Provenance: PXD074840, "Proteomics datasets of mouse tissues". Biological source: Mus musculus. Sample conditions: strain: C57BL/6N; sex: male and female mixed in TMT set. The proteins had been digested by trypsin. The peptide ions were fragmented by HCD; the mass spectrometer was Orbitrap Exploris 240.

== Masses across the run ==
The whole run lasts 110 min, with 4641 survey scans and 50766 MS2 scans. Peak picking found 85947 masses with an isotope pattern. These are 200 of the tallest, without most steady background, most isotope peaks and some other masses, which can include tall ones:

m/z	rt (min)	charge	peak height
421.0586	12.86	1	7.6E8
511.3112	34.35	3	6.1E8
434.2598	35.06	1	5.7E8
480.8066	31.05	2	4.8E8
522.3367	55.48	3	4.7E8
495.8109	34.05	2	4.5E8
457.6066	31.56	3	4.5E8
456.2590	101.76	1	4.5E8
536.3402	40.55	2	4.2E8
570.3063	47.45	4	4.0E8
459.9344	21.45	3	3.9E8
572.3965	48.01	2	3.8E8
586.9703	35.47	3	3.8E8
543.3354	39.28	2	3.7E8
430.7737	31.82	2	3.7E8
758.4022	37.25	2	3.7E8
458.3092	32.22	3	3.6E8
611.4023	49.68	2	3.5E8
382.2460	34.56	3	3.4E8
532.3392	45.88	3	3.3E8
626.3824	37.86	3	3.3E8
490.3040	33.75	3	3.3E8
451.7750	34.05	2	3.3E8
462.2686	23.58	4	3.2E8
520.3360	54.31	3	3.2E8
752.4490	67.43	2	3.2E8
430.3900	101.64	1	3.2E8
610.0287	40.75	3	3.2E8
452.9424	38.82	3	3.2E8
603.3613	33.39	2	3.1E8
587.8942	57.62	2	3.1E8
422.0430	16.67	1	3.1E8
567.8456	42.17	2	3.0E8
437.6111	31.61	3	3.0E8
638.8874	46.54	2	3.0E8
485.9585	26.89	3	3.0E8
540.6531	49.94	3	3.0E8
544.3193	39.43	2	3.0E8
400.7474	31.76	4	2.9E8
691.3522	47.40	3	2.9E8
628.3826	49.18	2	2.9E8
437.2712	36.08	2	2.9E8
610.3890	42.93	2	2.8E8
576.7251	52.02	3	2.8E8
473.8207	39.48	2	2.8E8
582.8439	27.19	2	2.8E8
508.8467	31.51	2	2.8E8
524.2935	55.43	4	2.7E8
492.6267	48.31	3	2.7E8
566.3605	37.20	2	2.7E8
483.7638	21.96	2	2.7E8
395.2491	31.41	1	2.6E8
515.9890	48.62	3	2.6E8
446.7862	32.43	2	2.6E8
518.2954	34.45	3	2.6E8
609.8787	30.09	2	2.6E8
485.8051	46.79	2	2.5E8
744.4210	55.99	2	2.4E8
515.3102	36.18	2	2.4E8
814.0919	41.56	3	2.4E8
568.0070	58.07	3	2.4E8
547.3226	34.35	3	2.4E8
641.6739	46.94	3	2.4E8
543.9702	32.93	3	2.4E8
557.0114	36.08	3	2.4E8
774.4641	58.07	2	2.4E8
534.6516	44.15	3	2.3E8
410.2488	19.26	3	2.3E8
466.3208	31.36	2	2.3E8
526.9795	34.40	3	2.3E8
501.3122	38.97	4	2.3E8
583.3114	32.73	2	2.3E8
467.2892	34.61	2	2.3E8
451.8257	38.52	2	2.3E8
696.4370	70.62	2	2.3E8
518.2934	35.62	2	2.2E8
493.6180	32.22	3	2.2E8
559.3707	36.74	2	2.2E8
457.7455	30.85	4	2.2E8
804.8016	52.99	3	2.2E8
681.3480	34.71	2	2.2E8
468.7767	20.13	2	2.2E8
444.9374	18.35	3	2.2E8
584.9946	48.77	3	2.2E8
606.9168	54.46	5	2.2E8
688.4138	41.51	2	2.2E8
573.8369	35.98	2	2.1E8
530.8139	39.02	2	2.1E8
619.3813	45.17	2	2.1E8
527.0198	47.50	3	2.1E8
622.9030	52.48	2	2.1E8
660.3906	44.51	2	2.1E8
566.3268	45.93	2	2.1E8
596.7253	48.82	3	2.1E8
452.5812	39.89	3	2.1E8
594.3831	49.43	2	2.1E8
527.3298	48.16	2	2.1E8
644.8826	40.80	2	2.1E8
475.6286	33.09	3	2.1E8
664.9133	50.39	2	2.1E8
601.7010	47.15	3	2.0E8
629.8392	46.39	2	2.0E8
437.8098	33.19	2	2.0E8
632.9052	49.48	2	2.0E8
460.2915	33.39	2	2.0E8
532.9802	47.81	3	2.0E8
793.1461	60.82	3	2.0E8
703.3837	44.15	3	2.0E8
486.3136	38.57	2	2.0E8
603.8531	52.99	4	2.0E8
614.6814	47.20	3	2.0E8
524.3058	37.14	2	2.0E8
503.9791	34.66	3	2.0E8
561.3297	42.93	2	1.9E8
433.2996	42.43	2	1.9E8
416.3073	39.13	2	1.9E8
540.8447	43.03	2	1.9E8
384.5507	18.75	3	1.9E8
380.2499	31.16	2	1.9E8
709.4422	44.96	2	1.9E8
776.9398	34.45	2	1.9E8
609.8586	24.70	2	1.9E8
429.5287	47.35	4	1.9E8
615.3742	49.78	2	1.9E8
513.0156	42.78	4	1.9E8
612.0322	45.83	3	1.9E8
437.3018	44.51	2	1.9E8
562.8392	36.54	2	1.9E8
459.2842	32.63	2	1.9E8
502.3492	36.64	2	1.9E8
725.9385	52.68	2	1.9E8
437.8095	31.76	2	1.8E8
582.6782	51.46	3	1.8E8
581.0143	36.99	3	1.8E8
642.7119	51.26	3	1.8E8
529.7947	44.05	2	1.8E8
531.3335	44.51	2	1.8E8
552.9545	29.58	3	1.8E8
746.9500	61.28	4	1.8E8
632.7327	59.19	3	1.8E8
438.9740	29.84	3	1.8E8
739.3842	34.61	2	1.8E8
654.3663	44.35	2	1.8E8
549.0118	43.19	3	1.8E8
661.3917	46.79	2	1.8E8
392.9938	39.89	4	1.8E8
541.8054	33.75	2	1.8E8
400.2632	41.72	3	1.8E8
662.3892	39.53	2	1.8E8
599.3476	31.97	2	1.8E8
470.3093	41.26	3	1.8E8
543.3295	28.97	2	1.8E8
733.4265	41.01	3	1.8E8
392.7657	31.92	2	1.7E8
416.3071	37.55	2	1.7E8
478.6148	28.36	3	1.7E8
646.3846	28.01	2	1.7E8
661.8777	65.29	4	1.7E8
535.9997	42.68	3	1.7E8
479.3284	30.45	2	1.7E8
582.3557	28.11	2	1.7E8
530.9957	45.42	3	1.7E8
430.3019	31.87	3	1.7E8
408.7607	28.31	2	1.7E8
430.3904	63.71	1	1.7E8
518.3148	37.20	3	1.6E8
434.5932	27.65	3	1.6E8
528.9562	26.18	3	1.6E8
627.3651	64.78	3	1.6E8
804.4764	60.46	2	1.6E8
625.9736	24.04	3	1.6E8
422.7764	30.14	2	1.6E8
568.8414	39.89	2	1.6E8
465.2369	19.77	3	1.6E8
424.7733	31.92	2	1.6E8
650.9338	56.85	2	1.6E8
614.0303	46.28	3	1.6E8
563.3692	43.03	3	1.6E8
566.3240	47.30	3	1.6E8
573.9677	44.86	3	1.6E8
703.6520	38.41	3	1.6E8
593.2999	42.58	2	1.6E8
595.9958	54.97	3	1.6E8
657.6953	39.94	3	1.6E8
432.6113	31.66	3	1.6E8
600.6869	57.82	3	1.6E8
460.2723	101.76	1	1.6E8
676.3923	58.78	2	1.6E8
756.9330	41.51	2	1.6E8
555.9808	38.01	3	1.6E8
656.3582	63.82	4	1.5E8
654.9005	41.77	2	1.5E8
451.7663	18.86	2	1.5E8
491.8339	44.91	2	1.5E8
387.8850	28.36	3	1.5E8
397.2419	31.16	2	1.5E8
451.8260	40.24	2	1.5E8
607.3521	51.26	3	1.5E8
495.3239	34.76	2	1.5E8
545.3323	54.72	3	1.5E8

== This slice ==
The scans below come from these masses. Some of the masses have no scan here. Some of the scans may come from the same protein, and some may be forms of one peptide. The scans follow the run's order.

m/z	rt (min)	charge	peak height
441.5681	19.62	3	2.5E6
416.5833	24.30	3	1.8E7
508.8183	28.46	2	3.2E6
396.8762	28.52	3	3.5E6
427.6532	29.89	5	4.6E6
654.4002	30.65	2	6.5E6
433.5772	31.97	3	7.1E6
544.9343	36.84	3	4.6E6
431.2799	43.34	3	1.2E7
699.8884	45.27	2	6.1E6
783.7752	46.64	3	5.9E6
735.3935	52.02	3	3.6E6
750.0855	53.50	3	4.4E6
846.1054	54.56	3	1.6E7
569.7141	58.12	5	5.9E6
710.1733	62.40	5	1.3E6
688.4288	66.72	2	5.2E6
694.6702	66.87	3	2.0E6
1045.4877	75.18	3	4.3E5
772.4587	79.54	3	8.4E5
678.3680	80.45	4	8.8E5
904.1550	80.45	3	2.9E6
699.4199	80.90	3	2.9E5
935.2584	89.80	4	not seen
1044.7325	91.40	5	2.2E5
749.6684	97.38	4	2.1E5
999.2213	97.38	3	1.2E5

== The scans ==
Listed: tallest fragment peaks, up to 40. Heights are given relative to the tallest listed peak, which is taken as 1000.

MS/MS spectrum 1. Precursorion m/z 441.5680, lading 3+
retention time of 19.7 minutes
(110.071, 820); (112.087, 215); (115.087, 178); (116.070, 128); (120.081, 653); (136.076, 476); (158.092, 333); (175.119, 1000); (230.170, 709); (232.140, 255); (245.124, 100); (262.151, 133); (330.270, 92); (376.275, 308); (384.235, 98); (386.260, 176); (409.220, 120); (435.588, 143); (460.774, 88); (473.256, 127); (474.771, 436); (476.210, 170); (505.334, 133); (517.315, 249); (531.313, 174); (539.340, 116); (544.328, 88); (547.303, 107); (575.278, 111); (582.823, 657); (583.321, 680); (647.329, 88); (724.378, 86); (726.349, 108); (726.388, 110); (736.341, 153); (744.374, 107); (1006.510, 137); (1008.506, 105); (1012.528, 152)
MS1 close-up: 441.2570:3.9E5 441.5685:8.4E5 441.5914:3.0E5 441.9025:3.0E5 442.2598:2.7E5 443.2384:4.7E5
Interpretation: FK(tmt)ENVEDGR (confidence 99%)
Peak labels: 112.087 immonium R-NH3, 120.081 immonium F, 158.092 y1-NH3, 175.119 y1, 230.170 tag ion, 232.140 y2, 476.210 y4, 505.334 b2, 575.278 y5

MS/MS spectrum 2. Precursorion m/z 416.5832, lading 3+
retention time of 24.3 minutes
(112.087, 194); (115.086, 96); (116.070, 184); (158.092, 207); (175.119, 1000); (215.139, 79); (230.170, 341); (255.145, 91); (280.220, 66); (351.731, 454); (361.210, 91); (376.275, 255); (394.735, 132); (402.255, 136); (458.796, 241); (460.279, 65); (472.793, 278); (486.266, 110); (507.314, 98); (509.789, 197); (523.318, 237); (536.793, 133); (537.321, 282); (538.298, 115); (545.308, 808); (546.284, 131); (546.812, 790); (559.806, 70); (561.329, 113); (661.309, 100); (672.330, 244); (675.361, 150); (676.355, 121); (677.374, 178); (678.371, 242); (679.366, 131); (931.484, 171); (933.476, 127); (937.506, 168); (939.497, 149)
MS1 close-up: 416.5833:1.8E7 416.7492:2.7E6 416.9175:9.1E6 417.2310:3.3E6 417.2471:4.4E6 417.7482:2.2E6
Interpretation: unknown

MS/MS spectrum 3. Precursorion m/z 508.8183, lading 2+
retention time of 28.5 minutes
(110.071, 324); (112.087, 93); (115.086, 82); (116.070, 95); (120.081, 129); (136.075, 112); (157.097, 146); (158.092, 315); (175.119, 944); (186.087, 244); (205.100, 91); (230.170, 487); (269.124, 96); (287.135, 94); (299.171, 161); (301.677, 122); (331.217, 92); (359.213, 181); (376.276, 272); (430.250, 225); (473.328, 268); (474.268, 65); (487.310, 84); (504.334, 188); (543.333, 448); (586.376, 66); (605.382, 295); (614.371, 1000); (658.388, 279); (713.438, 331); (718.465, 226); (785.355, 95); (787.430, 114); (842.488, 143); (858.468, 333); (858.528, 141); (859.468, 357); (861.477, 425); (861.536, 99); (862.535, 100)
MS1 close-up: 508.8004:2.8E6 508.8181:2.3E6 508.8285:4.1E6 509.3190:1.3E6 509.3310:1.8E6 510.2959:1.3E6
Interpretation: NAILTQK(tmt) (confidence 99%)
Peak labels: 158.092 a2, 186.087 b2, 230.170 tag ion, 299.171 b3, 376.276 y1, 487.310 y2-NH3, 504.334 y2, 605.382 y3, 718.465 y4

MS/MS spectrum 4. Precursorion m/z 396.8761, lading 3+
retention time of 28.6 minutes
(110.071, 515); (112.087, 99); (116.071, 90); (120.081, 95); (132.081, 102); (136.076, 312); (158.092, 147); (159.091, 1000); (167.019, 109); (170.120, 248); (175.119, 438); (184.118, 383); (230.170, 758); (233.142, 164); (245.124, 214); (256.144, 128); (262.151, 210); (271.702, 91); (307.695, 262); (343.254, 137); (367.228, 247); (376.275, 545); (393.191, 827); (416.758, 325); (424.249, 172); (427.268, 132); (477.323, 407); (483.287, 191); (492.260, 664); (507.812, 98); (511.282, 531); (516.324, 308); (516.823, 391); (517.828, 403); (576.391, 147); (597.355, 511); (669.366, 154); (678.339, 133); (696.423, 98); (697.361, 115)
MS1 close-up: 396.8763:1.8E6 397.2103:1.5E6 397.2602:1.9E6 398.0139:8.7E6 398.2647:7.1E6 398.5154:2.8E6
Interpretation: (tmt)-HGSWVMSR (confidence 99%)
Peak labels: 110.071 immonium H, 112.087 immonium R-NH3, 158.092 y1-NH3, 159.091 immonium W, 175.119 y1, 184.118 b1++, 230.170 tag ion, 245.124 y2-NH3, 256.144 b3++, 262.151 y2, 367.228 b1, 393.191 y3, 424.249 b2, 483.287 a3, 492.260 y4, 511.282 b3, 669.366 a4, 678.339 y5, 697.361 b4

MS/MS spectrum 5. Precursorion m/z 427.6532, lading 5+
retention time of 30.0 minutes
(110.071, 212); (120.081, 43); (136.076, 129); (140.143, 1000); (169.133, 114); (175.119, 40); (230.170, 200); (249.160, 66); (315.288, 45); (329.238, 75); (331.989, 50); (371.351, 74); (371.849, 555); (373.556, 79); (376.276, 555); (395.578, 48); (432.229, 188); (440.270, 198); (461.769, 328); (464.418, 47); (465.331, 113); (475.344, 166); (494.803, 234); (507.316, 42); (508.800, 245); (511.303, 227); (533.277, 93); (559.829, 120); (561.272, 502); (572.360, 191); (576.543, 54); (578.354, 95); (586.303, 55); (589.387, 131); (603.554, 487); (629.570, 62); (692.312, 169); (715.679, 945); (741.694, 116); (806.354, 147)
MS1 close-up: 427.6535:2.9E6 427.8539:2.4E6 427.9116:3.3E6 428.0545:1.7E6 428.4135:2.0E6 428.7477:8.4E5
Interpretation: (tmt)-EYK(tmt)HPVGFEGK(tmt)R (confidence 99%)
Peak labels: 110.071 immonium H, 120.081 immonium F, 136.076 immonium Y, 175.119 y1, 230.170 tag ion, 373.556 y8+++, 440.270 b3++, 461.769 y6++, 508.800 b4++, 511.303 y7++, 559.829 y8++

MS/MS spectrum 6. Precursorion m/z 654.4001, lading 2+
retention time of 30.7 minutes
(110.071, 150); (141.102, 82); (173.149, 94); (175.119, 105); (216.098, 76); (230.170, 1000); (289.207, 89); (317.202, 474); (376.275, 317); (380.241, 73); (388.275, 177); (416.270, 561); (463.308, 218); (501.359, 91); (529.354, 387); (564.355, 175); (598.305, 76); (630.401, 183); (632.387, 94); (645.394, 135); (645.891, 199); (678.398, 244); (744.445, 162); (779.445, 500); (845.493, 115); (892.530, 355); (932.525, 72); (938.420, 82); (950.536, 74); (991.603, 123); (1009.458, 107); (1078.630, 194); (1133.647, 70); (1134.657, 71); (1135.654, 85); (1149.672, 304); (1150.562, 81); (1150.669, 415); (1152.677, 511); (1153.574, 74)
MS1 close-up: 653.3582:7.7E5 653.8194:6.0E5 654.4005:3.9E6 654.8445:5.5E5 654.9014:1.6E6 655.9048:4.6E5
Interpretation: (tmt)-SVITNTSK(tmt) (confidence 99%)
Peak labels: 216.098 TN internal, 230.170 tag ion, 289.207 a1, 317.202 b1, 376.275 y1, 388.275 a2, 416.270 b2, 463.308 y2, 501.359 a3, 529.354 b3, 564.355 y3, 630.401 b4, 645.394 precursor-H2O++, 645.891 precursor-NH3++, 678.398 y4, 744.445 b5, 779.445 y5, 845.493 b6, 892.530 y6, 932.525 b7, 991.603 y7

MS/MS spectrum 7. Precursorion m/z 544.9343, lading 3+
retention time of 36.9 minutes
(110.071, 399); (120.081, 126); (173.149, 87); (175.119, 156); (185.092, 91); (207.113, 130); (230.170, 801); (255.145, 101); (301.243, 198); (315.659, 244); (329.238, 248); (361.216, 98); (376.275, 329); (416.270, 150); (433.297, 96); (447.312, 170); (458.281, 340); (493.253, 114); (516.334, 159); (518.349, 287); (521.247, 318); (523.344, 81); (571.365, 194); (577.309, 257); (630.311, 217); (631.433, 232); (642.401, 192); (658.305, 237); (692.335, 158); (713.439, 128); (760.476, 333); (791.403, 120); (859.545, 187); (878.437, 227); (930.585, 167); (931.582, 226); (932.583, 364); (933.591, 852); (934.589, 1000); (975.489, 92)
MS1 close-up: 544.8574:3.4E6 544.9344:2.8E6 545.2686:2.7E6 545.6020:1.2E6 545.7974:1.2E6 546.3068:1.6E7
Interpretation: (tmt)-MC(cam)HPSVDGFTPR (confidence 99%)
Peak labels: 110.071 immonium H, 120.081 immonium F, 175.119 y1, 230.170 tag ion, 255.145 y2-NH3, 577.309 y5, 630.311 a3, 658.305 b3, 692.335 y6, 791.403 y7, 878.437 y8, 975.489 y9

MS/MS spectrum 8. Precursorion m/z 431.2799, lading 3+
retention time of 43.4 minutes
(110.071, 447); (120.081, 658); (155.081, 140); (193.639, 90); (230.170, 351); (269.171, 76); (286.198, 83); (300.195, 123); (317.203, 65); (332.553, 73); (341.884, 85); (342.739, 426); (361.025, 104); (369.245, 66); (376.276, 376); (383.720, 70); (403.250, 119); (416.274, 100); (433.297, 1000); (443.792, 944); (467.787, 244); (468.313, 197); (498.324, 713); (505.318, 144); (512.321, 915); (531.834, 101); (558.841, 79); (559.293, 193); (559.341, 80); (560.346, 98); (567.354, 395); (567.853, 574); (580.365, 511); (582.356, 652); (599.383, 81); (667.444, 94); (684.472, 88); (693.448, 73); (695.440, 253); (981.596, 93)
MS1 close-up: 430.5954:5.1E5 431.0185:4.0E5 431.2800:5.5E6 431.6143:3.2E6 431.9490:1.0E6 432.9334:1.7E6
Interpretation: (tmt)-RVNLFGK(tmt) (confidence 99%)
Peak labels: 120.081 immonium F, 193.639 b1++, 230.170 tag ion, 300.195 b3++, 376.276 y1, 416.274 y2-NH3, 433.297 y2, 468.313 b2-NH3, 580.365 y3, 582.356 b3-NH3, 599.383 b3, 693.448 y4, 695.440 b4-NH3

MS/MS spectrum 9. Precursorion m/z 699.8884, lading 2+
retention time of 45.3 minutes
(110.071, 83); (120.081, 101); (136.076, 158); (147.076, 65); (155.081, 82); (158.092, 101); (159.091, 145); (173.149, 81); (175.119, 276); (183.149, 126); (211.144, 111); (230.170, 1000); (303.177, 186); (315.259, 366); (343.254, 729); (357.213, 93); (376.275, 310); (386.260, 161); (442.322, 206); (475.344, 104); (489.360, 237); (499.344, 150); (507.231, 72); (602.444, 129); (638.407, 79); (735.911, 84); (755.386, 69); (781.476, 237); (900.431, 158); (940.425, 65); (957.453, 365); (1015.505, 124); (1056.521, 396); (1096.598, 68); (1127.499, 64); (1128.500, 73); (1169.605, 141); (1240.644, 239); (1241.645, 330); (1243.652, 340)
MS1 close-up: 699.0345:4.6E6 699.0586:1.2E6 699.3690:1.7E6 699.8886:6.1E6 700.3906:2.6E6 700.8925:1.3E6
Interpretation: (tmt)-LVGPGQWEGAR (confidence 99%)
Peak labels: 155.081 GP internal, 158.092 y1-NH3, 159.091 immonium W, 175.119 y1, 230.170 tag ion, 303.177 y3, 315.259 a1, 343.254 b1, 442.322 b2, 499.344 b3, 781.476 b6, 900.431 y8, 940.425 y9-NH3, 957.453 y9, 1056.521 y10, 1096.598 b8

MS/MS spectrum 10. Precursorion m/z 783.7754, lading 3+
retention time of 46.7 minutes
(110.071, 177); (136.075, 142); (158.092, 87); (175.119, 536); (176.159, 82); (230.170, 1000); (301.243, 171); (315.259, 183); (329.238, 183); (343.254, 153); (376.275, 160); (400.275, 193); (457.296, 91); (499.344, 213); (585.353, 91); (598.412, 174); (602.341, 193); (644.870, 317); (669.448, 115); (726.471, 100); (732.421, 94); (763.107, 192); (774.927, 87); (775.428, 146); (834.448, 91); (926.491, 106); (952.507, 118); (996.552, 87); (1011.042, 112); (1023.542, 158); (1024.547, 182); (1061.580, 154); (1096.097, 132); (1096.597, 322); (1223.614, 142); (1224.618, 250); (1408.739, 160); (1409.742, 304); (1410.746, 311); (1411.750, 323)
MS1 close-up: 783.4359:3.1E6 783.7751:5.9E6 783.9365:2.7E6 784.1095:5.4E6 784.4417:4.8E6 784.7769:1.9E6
Interpretation: (tmt)-VAVVAGYGDVGK(tmt)GC(cam)AQALR (confidence 90%)
Peak labels: 136.075 immonium Y, 158.092 y1-NH3, 175.119 y1, 230.170 tag ion, 301.243 a1, 329.238 b1, 400.275 b2, 499.344 b3, 598.412 b4, 644.870 y10++, 669.448 b5, 726.471 b6, 1011.042 y18++, 1061.580 b9
Probably co-isolated: (tmt)-INQFYGAPTAVR/2 at m/z 783.44, with 457.296 b2, 585.353 b3, 732.421 b4, 834.448 y8, 952.507 b6, 1023.542 b7, 1223.614 y11

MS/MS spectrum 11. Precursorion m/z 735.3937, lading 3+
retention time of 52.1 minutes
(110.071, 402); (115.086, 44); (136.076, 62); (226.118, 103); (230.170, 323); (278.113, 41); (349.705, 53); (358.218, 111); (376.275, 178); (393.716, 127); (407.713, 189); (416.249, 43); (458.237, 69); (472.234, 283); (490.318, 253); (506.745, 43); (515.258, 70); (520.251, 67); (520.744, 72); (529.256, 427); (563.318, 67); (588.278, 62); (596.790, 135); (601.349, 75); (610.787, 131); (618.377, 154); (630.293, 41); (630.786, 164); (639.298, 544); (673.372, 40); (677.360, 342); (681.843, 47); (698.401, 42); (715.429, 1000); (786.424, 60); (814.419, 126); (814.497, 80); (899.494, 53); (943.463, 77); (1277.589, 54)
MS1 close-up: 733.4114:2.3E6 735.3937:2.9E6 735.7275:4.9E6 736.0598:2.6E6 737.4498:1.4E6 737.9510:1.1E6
Interpretation: (tmt)-WFNHENYGLVPQNK(tmt) (confidence 99%)
Peak labels: 110.071 immonium H, 136.076 immonium Y, 226.118 PQ internal, 230.170 tag ion, 278.113 NY internal, 349.705 y4-NH3++, 358.218 y4++, 376.275 y1, 407.713 b4++, 416.249 b1, 472.234 b5++, 490.318 y2, 520.251 b6-H2O++, 520.744 b6-NH3++, 529.256 b6++, 563.318 b2, 601.349 y3-NH3, 610.787 b7++, 618.377 y3, 630.293 b8-H2O++, 630.786 b8-NH3++, 639.298 b8++, 677.360 b3, 698.401 y4-NH3, 715.429 y4, 786.424 a4, 814.419 b4, 814.497 y5, 943.463 b5, 1277.589 b8

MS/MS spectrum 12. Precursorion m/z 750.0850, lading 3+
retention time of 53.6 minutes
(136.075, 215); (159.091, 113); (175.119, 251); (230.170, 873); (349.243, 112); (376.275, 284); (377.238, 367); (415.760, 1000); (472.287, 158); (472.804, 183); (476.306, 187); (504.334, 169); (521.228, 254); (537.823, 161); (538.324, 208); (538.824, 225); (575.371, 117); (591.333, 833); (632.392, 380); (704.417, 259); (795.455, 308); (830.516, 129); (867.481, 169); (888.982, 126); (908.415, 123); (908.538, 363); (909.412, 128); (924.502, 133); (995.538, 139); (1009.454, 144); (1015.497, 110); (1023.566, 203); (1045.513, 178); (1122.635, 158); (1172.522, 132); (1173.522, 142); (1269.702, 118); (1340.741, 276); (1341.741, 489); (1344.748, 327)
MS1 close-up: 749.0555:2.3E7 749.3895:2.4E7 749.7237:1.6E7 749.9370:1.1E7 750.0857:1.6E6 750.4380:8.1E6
Interpretation: (tmt)-YLMK(tmt)EPVLNDDLPSR (confidence 60%)
Peak labels: 136.075 immonium Y, 175.119 y1, 230.170 tag ion, 472.287 y4, 888.982 b11++
Probably co-isolated: (tmt)-FVDLYGAQK(tmt)/2 at m/z 749.94, with 376.275 y1, 476.306 b2, 504.334 y2, 575.371 y3, 591.333 b3, 632.392 y4, 704.417 b4, 795.455 y5, 867.481 b5, 908.538 y6, 924.502 b6, 995.538 b7, 1023.566 y7, 1122.635 y8

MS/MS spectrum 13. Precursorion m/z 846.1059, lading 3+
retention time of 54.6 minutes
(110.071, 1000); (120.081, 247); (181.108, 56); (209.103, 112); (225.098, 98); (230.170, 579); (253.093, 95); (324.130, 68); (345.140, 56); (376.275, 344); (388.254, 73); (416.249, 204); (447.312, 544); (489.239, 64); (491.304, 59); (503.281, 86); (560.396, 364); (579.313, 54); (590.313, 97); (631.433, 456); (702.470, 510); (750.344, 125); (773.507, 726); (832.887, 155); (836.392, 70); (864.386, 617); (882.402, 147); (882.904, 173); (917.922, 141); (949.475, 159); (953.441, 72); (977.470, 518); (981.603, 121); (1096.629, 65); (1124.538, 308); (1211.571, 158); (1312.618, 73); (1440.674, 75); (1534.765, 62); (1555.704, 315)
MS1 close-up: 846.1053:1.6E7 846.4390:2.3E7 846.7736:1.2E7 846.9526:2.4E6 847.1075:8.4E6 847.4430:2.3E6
Interpretation: (tmt)-WSSC(cam)NIFSTQDHAAAAIAK(tmt) (confidence 99%)
Peak labels: 110.071 immonium H, 120.081 immonium F, 181.108 HA-CO internal, 209.103 HA internal, 225.098 DH-CO internal, 230.170 tag ion, 253.093 DH internal, 324.130 DHA internal, 345.140 TQD internal, 376.275 y1, 388.254 a1, 416.249 b1, 447.312 y2, 491.304 y8++, 503.281 b2, 560.396 y3, 590.313 b3, 631.433 y4, 702.470 y5, 750.344 b4, 773.507 y6, 836.392 a5, 864.386 b5, 882.402 b13++, 882.904 b13++ 13C, 917.922 b14++, 949.475 a6, 953.441 b15++, 977.470 b6, 981.603 y8, 1096.629 y9, 1124.538 b7, 1211.571 b8, 1312.618 b9, 1440.674 b10, 1555.704 b11

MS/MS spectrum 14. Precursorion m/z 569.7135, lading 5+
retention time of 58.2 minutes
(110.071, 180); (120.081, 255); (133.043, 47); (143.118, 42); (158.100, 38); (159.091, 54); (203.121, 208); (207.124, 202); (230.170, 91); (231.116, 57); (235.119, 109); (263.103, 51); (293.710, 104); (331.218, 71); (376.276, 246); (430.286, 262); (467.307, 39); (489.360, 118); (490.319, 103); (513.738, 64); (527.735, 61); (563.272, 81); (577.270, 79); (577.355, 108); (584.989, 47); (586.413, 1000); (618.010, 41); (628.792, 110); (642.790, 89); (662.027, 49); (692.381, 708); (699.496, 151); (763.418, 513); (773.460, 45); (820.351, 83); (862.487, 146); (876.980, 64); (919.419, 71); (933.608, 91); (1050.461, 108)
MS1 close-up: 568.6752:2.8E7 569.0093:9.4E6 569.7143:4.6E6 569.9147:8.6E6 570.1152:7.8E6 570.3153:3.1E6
Interpretation: (tmt)-TVFDAVMVC(cam)SGHHIQPHLPLK(tmt) (confidence 99%)
Peak labels: 110.071 immonium H, 120.081 immonium F, 133.043 immonium C(cam), 203.121 VM-CO internal, 207.124 PH-CO internal, 230.170 tag ion, 231.116 VM internal, 235.119 PH internal, 263.103 FD internal, 293.710 y3++, 331.218 b1, 376.276 y1, 430.286 b2, 467.307 y6++, 489.360 y2, 577.355 b3, 584.989 y13+++, 586.413 y3, 618.010 y14+++, 692.381 b4, 699.496 y4, 763.418 b5, 862.487 b6, 876.980 y13++, 933.608 y6

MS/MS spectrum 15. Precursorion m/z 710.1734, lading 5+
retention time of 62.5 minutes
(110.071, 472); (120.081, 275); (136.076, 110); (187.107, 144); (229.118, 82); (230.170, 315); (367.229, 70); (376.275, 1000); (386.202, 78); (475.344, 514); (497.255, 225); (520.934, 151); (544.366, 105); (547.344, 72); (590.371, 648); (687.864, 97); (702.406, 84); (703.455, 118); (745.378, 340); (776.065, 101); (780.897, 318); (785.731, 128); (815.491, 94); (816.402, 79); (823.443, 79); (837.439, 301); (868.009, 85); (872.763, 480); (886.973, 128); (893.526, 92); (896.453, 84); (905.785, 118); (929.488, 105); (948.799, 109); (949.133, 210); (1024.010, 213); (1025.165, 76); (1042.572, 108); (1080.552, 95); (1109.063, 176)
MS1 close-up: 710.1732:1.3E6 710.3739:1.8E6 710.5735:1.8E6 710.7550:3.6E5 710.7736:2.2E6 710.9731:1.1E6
Interpretation: (tmt)-HFEQMK(tmt)DDAIVC(cam)NIGHFDVEIDVK(tmt) (confidence 99%)
Peak labels: 110.071 immonium H, 120.081 immonium F, 229.118 VE internal, 230.170 tag ion, 367.229 b1, 376.275 y1, 386.202 b4++, 475.344 y2, 497.255 b8+++, 520.934 b9+++, 590.371 y3, 687.864 b7++, 703.455 y4, 745.378 b8++, 780.897 b9++, 837.439 b10++, 872.763 b18+++, 886.973 b11++, 905.785 b19+++, 948.799 b20+++, 949.133 b20+++ 13C, 1024.010 b13++, 1080.552 b14++, 1109.063 b15++

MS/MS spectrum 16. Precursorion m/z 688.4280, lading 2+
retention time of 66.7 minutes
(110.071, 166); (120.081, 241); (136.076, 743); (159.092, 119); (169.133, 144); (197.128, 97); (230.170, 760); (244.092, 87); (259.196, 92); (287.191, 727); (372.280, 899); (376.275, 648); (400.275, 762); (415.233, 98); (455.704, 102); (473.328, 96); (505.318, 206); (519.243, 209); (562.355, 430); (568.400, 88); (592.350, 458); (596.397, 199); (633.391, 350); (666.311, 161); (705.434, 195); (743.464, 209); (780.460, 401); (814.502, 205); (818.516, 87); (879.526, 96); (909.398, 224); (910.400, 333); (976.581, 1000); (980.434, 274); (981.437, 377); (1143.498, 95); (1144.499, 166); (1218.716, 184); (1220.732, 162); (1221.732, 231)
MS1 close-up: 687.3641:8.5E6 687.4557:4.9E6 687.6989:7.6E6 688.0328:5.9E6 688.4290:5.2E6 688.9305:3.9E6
Interpretation: (tmt)-GIPVFAWK(tmt) (confidence 99%)
Peak labels: 120.081 immonium F, 159.092 immonium W, 169.133 PV-CO internal, 197.128 PV internal, 230.170 tag ion, 259.196 a1, 287.191 b1, 372.280 a2, 376.275 y1, 400.275 b2, 415.233 PVFA internal, 562.355 y2, 568.400 a4, 596.397 b4, 633.391 y3, 743.464 b5, 780.460 y4, 814.502 b6, 879.526 y5, 976.581 y6

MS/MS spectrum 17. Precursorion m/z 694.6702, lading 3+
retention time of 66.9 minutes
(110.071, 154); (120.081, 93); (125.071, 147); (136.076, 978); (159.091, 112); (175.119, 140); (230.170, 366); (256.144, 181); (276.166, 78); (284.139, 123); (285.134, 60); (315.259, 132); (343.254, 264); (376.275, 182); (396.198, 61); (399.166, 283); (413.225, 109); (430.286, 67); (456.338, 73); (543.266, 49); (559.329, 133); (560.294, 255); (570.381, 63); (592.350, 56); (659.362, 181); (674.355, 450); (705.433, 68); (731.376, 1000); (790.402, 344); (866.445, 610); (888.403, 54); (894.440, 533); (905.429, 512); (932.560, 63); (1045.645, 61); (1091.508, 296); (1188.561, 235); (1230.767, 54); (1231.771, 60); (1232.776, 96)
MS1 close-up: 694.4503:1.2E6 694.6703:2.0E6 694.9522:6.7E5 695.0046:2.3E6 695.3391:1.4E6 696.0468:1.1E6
Interpretation: (tmt)-ISEDGYPWDMVFHTR (confidence 99%)
Peak labels: 110.071 immonium H, 120.081 immonium F, 136.076 immonium Y, 159.091 immonium W, 175.119 y1, 230.170 tag ion, 256.144 PW-CO internal, 276.166 y2, 284.139 PW internal, 285.134 FH internal, 315.259 a1, 343.254 b1, 396.198 y3-NH3, 399.166 PWD internal, 413.225 y3, 430.286 b2, 543.266 y4-NH3, 559.329 b3, 560.294 y4, 659.362 y5, 674.355 b4, 731.376 b5, 790.402 y6, 866.445 a6, 888.403 y7-NH3, 894.440 b6, 905.429 y7, 1091.508 y8, 1188.561 y9

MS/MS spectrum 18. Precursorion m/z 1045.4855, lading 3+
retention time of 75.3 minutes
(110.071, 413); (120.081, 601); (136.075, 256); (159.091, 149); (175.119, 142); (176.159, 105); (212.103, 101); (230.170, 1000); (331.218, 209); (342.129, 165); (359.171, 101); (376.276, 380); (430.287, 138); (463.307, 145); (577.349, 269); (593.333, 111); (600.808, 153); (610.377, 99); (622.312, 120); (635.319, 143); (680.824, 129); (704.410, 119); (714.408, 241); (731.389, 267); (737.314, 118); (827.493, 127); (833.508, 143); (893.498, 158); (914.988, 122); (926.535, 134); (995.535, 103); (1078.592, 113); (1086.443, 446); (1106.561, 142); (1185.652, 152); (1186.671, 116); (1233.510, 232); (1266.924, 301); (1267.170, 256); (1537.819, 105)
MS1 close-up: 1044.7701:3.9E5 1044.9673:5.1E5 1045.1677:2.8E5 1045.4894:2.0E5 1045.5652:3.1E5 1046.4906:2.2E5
Interpretation: (tmt)-EMSC(cam)FSDFPMPEDFPNFLHNSK(tmt) (confidence 90%)
Peak labels: 110.071 immonium H, 120.081 immonium F, 212.103 PN internal, 230.170 tag ion, 331.218 a1, 342.129 PED internal, 359.171 FPN internal, 376.276 y1, 463.307 y2, 577.349 y3, 593.333 y8++, 714.408 y4, 737.314 b4, 827.493 y5, 1086.443 b7, 1185.652 y8, 1233.510 b8

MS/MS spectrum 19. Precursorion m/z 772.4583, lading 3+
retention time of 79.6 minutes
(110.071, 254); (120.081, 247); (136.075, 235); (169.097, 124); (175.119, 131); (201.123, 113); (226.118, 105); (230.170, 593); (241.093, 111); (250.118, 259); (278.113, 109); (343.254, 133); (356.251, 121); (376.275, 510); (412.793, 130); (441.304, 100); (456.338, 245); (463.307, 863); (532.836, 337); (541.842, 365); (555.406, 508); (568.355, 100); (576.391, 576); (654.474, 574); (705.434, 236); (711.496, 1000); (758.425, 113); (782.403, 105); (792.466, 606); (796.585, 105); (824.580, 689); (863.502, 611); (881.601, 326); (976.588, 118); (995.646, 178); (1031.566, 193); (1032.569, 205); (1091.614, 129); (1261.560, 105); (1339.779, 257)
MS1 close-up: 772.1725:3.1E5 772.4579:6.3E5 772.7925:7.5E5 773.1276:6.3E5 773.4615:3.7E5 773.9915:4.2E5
Interpretation: (tmt)-ILVVGIGNSAADIASELSK(tmt) (confidence 99%)
Peak labels: 201.123 LS internal, 230.170 tag ion, 343.254 b1, 376.275 y1, 456.338 b2, 463.307 y2, 555.406 b3, 576.391 y3, 654.474 b4, 705.434 y4, 711.496 b5, 792.466 y5, 796.585 a6, 824.580 b6, 863.502 y6, 881.601 b7, 976.588 y7, 995.646 b8, 1091.614 y8, 1339.779 b12

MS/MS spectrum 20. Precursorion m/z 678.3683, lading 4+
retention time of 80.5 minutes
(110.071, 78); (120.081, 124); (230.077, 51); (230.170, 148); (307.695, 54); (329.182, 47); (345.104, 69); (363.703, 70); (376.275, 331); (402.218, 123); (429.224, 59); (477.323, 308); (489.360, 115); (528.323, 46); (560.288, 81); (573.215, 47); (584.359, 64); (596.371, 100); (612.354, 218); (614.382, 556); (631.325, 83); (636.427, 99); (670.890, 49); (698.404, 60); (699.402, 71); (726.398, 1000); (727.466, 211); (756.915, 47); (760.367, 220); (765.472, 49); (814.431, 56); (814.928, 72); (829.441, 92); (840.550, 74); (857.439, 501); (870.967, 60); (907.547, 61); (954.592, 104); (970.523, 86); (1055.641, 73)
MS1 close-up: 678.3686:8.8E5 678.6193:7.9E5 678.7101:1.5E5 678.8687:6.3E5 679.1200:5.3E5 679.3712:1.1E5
Interpretation: (tmt)-DGPLNMILDDGGDLTNLIHTK(tmt) (confidence 99%)
Peak labels: 110.071 immonium H, 230.077 DGG internal, 230.170 tag ion, 307.695 y3++, 329.182 LTN internal, 345.104 DDGG internal, 376.275 y1, 402.218 b2, 477.323 y2, 528.323 y7++, 584.359 a4, 596.371 y3-H2O, 612.354 b4, 614.382 y3, 670.890 y10++, 698.404 a5, 699.402 y11++, 726.398 b5, 727.466 y4, 756.915 y12++, 814.431 y13++, 814.928 y13++ 13C, 829.441 a6, 840.550 y5, 857.439 b6, 870.967 y14++, 954.592 y6, 970.523 b7, 1055.641 y7

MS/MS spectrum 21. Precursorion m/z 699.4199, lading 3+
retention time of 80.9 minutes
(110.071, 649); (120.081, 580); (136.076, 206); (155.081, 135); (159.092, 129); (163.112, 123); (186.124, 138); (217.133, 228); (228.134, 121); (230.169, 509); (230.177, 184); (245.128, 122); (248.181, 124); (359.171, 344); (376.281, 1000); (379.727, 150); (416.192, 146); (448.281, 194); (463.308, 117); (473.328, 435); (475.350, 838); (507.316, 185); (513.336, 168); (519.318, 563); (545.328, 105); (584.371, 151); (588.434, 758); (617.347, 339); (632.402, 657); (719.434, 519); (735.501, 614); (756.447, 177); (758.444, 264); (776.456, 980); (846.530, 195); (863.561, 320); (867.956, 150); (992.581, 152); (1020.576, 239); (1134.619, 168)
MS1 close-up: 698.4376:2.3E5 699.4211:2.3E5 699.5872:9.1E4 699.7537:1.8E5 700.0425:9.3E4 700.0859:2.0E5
Interpretation: (tmt)-AFAISGPFNVQFLVK(tmt) (confidence 90%)
Peak labels: 120.081 immonium F, 155.081 GP internal, 217.133 PF-CO internal, 228.134 VQ internal, 245.128 PF internal, 359.171 PFN internal, 376.281 y1, 448.281 b2, 475.350 y2, 519.318 b3, 588.434 y3, 632.402 b4, 719.434 b5, 735.501 y4, 758.444 b6-H2O, 776.456 b6, 846.530 y5-NH3, 863.561 y5, 992.581 a8, 1020.576 b8, 1134.619 b9

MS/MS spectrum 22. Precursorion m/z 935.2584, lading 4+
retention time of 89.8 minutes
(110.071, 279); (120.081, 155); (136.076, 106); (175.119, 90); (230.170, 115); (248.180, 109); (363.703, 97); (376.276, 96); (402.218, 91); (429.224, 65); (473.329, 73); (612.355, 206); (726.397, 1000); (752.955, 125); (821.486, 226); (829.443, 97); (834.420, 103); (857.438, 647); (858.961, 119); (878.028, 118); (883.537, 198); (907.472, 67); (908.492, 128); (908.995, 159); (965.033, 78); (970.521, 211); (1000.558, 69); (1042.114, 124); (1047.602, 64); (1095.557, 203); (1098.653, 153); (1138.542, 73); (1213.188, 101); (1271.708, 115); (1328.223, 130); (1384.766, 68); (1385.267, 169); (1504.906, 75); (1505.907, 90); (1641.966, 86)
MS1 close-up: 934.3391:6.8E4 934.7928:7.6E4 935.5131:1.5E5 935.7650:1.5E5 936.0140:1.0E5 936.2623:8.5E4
Relative to scan 20, the neutral mass is about 1027.56 Da heavier. The peaks in common include scan 20's b2, b4, b5, b6 and b7. Shifted by that mass, divided by the ion's charge: scan 20's y2 to 1504.906 (y11 here), y3 to 1641.966 (y12 here), y3++ to 821.486 (y12++ here), y7++ to 1042.114 (y16++ here), y11++ to 1213.188 (y20++ here).
Interpretation: (tmt)-DGPLNMILDDGGDLTNLIHTK(tmt)YPQLLSGIR (confidence 90%)
Peak labels: 110.071 immonium H, 136.076 immonium Y, 175.119 y1, 230.170 tag ion, 402.218 b2, 612.355 b4, 726.397 b5, 752.955 y11++, 821.486 y12++, 829.443 a6, 857.438 b6, 878.028 y13++, 883.537 y8, 970.521 b7, 1042.114 y16++, 1098.653 y17++, 1213.188 y20++, 1328.223 y22++, 1384.766 y23++, 1385.267 y23++ 13C, 1504.906 y11, 1505.907 y11 13C, 1641.966 y12

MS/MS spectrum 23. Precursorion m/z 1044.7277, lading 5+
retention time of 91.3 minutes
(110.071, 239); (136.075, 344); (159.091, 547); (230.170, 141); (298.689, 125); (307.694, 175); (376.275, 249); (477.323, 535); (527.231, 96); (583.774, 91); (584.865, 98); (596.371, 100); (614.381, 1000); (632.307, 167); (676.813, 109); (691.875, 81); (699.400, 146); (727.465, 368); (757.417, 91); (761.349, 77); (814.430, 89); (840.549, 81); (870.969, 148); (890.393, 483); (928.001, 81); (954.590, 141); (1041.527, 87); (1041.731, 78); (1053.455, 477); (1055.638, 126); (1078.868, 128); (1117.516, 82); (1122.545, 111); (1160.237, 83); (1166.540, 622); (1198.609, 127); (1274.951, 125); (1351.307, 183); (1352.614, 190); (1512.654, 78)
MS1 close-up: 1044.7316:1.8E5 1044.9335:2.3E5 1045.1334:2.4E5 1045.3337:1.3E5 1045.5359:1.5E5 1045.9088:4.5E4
Compared with scan 20, this peptide measures about 2509.16 Da heavier. The peaks in common include that scan's y3++, y4, y5, y6, y7, y11++, y13++ and y14++.
Interpretation: (tmt)-GETDEEYLWC(cam)IEQTLHFK(tmt)DGPLN(deam)MILDDGGDLTNLIHTK(tmt) (confidence 70%) or (tmt)-GETDEEYLWC(cam)IEQTLHFK(tmt)DGPLNMILDDGGDLTNLIHTK(tmt) isolated at M+1 (confidence 5%)
The extra dalton could be deamidation or an isotope peak.
Peak labels (top candidate): 110.071 immonium H, 136.075 immonium Y, 159.091 immonium W, 230.170 tag ion, 298.689 y3-H2O++, 307.694 y3++, 376.275 y1, 477.323 y2, 584.865 y8++, 596.371 y3-H2O, 614.381 y3, 632.307 b4, 699.400 y11++, 727.465 y4, 757.417 HFK(tmt)D internal, 761.349 b5, 814.430 y13++, 840.549 y5, 870.969 y14++, 890.393 b6, 954.590 y6, 1053.455 b7, 1055.638 y7, 1117.516 b16++, 1166.540 b8, 1274.951 b28+++, 1351.307 b31+++, 1352.614 b9, 1512.654 b10

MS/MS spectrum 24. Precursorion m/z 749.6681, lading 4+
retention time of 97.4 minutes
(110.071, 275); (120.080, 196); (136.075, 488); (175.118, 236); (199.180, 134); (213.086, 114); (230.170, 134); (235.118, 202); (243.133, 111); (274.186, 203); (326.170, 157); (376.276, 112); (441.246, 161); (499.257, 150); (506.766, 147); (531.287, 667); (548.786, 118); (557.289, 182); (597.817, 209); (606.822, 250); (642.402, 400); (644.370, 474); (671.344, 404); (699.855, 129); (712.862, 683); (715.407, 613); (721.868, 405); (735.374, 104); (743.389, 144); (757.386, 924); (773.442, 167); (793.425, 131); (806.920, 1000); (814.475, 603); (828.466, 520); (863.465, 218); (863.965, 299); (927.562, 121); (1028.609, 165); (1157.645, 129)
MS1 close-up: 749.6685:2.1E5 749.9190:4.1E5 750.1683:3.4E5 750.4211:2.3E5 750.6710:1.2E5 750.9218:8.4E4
Interpretation: (tmt)-IAGC(cam)LHMTVETAVLIETLVALGAEVR (confidence 99%)
Peak labels: 110.071 immonium H, 175.118 y1, 230.170 tag ion, 243.133 IE internal, 274.186 y2, 441.246 b6++, 506.766 b7++, 531.287 y5, 557.289 b8++, 597.817 b9-H2O++, 606.822 b9++, 644.370 y6, 671.344 b10++, 712.862 b11-H2O++, 715.407 y7, 721.868 b11++, 757.386 b12++, 806.920 b13++, 814.475 y8, 863.465 b14++, 863.965 b14++ 13C, 927.562 y9, 1028.609 y10, 1157.645 y11

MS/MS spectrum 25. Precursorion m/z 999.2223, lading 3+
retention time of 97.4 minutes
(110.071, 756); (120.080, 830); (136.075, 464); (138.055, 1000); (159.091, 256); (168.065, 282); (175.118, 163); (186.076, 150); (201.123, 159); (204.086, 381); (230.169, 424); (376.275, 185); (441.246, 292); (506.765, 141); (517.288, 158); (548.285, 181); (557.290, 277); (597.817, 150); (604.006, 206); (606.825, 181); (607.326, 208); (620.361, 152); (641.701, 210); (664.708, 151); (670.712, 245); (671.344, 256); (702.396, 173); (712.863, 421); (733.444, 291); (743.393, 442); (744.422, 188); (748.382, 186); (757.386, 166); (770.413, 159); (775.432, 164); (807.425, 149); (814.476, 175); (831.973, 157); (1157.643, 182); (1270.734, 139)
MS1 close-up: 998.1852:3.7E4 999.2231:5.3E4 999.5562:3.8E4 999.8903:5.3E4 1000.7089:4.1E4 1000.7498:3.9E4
The same neutral mass as scan 24, in a different charge state and at about the same time. The peaks in common include that scan's b7++, b8++, b9++, b10++, b12++, y1, y8 and y11.
Interpretation: (tmt)-IAGC(cam)LHMTVETAVLIETLVALGAEVR (confidence 90%)
Peak labels: 110.071 immonium H, 175.118 y1, 230.169 tag ion, 441.246 b6++, 506.765 b7++, 548.285 b8-H2O++, 557.290 b8++, 597.817 b9-H2O++, 606.825 b9++, 607.326 b9++ 13C, 671.344 b10++, 712.863 b11-H2O++, 744.422 b5, 748.382 b12-H2O++, 757.386 b12++, 814.476 y8, 1157.643 y11, 1270.734 y12

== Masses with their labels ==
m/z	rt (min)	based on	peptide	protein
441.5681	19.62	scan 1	FK(tmt)ENVEDGR	Fmo2
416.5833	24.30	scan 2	not assigned	-
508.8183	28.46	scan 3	NAILTQK(tmt)	Fmo2
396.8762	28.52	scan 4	(tmt)-HGSWVMSR	Fmo2
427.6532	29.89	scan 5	(tmt)-EYK(tmt)HPVGFEGK(tmt)R	Fmo2
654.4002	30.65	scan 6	(tmt)-SVITNTSK(tmt)	Fmo2
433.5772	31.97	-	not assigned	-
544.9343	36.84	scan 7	(tmt)-MC(cam)HPSVDGFTPR	Cps1
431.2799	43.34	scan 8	(tmt)-RVNLFGK(tmt)	Fmo2
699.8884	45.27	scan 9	(tmt)-LVGPGQWEGAR	Fmo2
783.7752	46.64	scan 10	(tmt)-VAVVAGYGDVGK(tmt)GC(cam)AQALR	Ahcy
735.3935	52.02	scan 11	(tmt)-WFNHENYGLVPQNK(tmt)	Fmo2
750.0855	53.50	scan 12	(tmt)-YLMK(tmt)EPVLNDDLPSR (uncertain)	Fmo2, if the peptide is right
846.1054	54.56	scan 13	(tmt)-WSSC(cam)NIFSTQDHAAAAIAK(tmt)	Ahcy
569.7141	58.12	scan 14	(tmt)-TVFDAVMVC(cam)SGHHIQPHLPLK(tmt)	Fmo2
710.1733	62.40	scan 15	(tmt)-HFEQMK(tmt)DDAIVC(cam)NIGHFDVEIDVK(tmt)	Ahcy
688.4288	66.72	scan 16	(tmt)-GIPVFAWK(tmt)	Ahcy
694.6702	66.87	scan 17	(tmt)-ISEDGYPWDMVFHTR	Fmo2
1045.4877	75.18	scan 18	(tmt)-EMSC(cam)FSDFPMPEDFPNFLHNSK(tmt)	Fmo2
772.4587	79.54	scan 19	(tmt)-ILVVGIGNSAADIASELSK(tmt)	Fmo2
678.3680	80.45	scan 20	(tmt)-DGPLNMILDDGGDLTNLIHTK(tmt)	Ahcy
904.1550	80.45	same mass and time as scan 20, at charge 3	(tmt)-DGPLNMILDDGGDLTNLIHTK(tmt)	Ahcy
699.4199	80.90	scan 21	(tmt)-AFAISGPFNVQFLVK(tmt)	Cps1
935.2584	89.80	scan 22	(tmt)-DGPLNMILDDGGDLTNLIHTK(tmt)YPQLLSGIR	Ahcy
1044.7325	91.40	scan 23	(tmt)-GETDEEYLWC(cam)IEQTLHFK(tmt)DGPLN(deam)MILDDGGDLTNLIHTK(tmt) (uncertain)	Ahcy, if the peptide is right
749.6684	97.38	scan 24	(tmt)-IAGC(cam)LHMTVETAVLIETLVALGAEVR	Ahcy
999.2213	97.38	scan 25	(tmt)-IAGC(cam)LHMTVETAVLIETLVALGAEVR	Ahcy

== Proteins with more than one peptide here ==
- Scans 1, 3, 4, 5, 6, 8, 9, 11, 14, 17, 18 and 19: 12 peptides of Dimethylaniline monooxygenase [N-oxide-forming] 2 (Fmo2, Q8K2I3). These scans cover residues 43-51, 57-86, 138-158, 175-205, 216-238, 263-276, 416-422 and 475-492 of its 535 residues. Scan 12 may belong here too.
- Scans 7 and 21: 2 peptides of Carbamoyl-phosphate synthase [ammonia], mitochondrial (Cps1, Q8C196). These scans cover residues 815-826 and 1233-1247 of its 1500 residues.
- Scans 10, 13, 15, 16, 20, 22, 24 and 25: 7 peptides of Adenosylhomocysteinase (Ahcy, P50247). These scans cover residues 50-94, 96-103, 122-151, 215-233 and 286-309 of its 432 residues. Scan 23 may belong here too.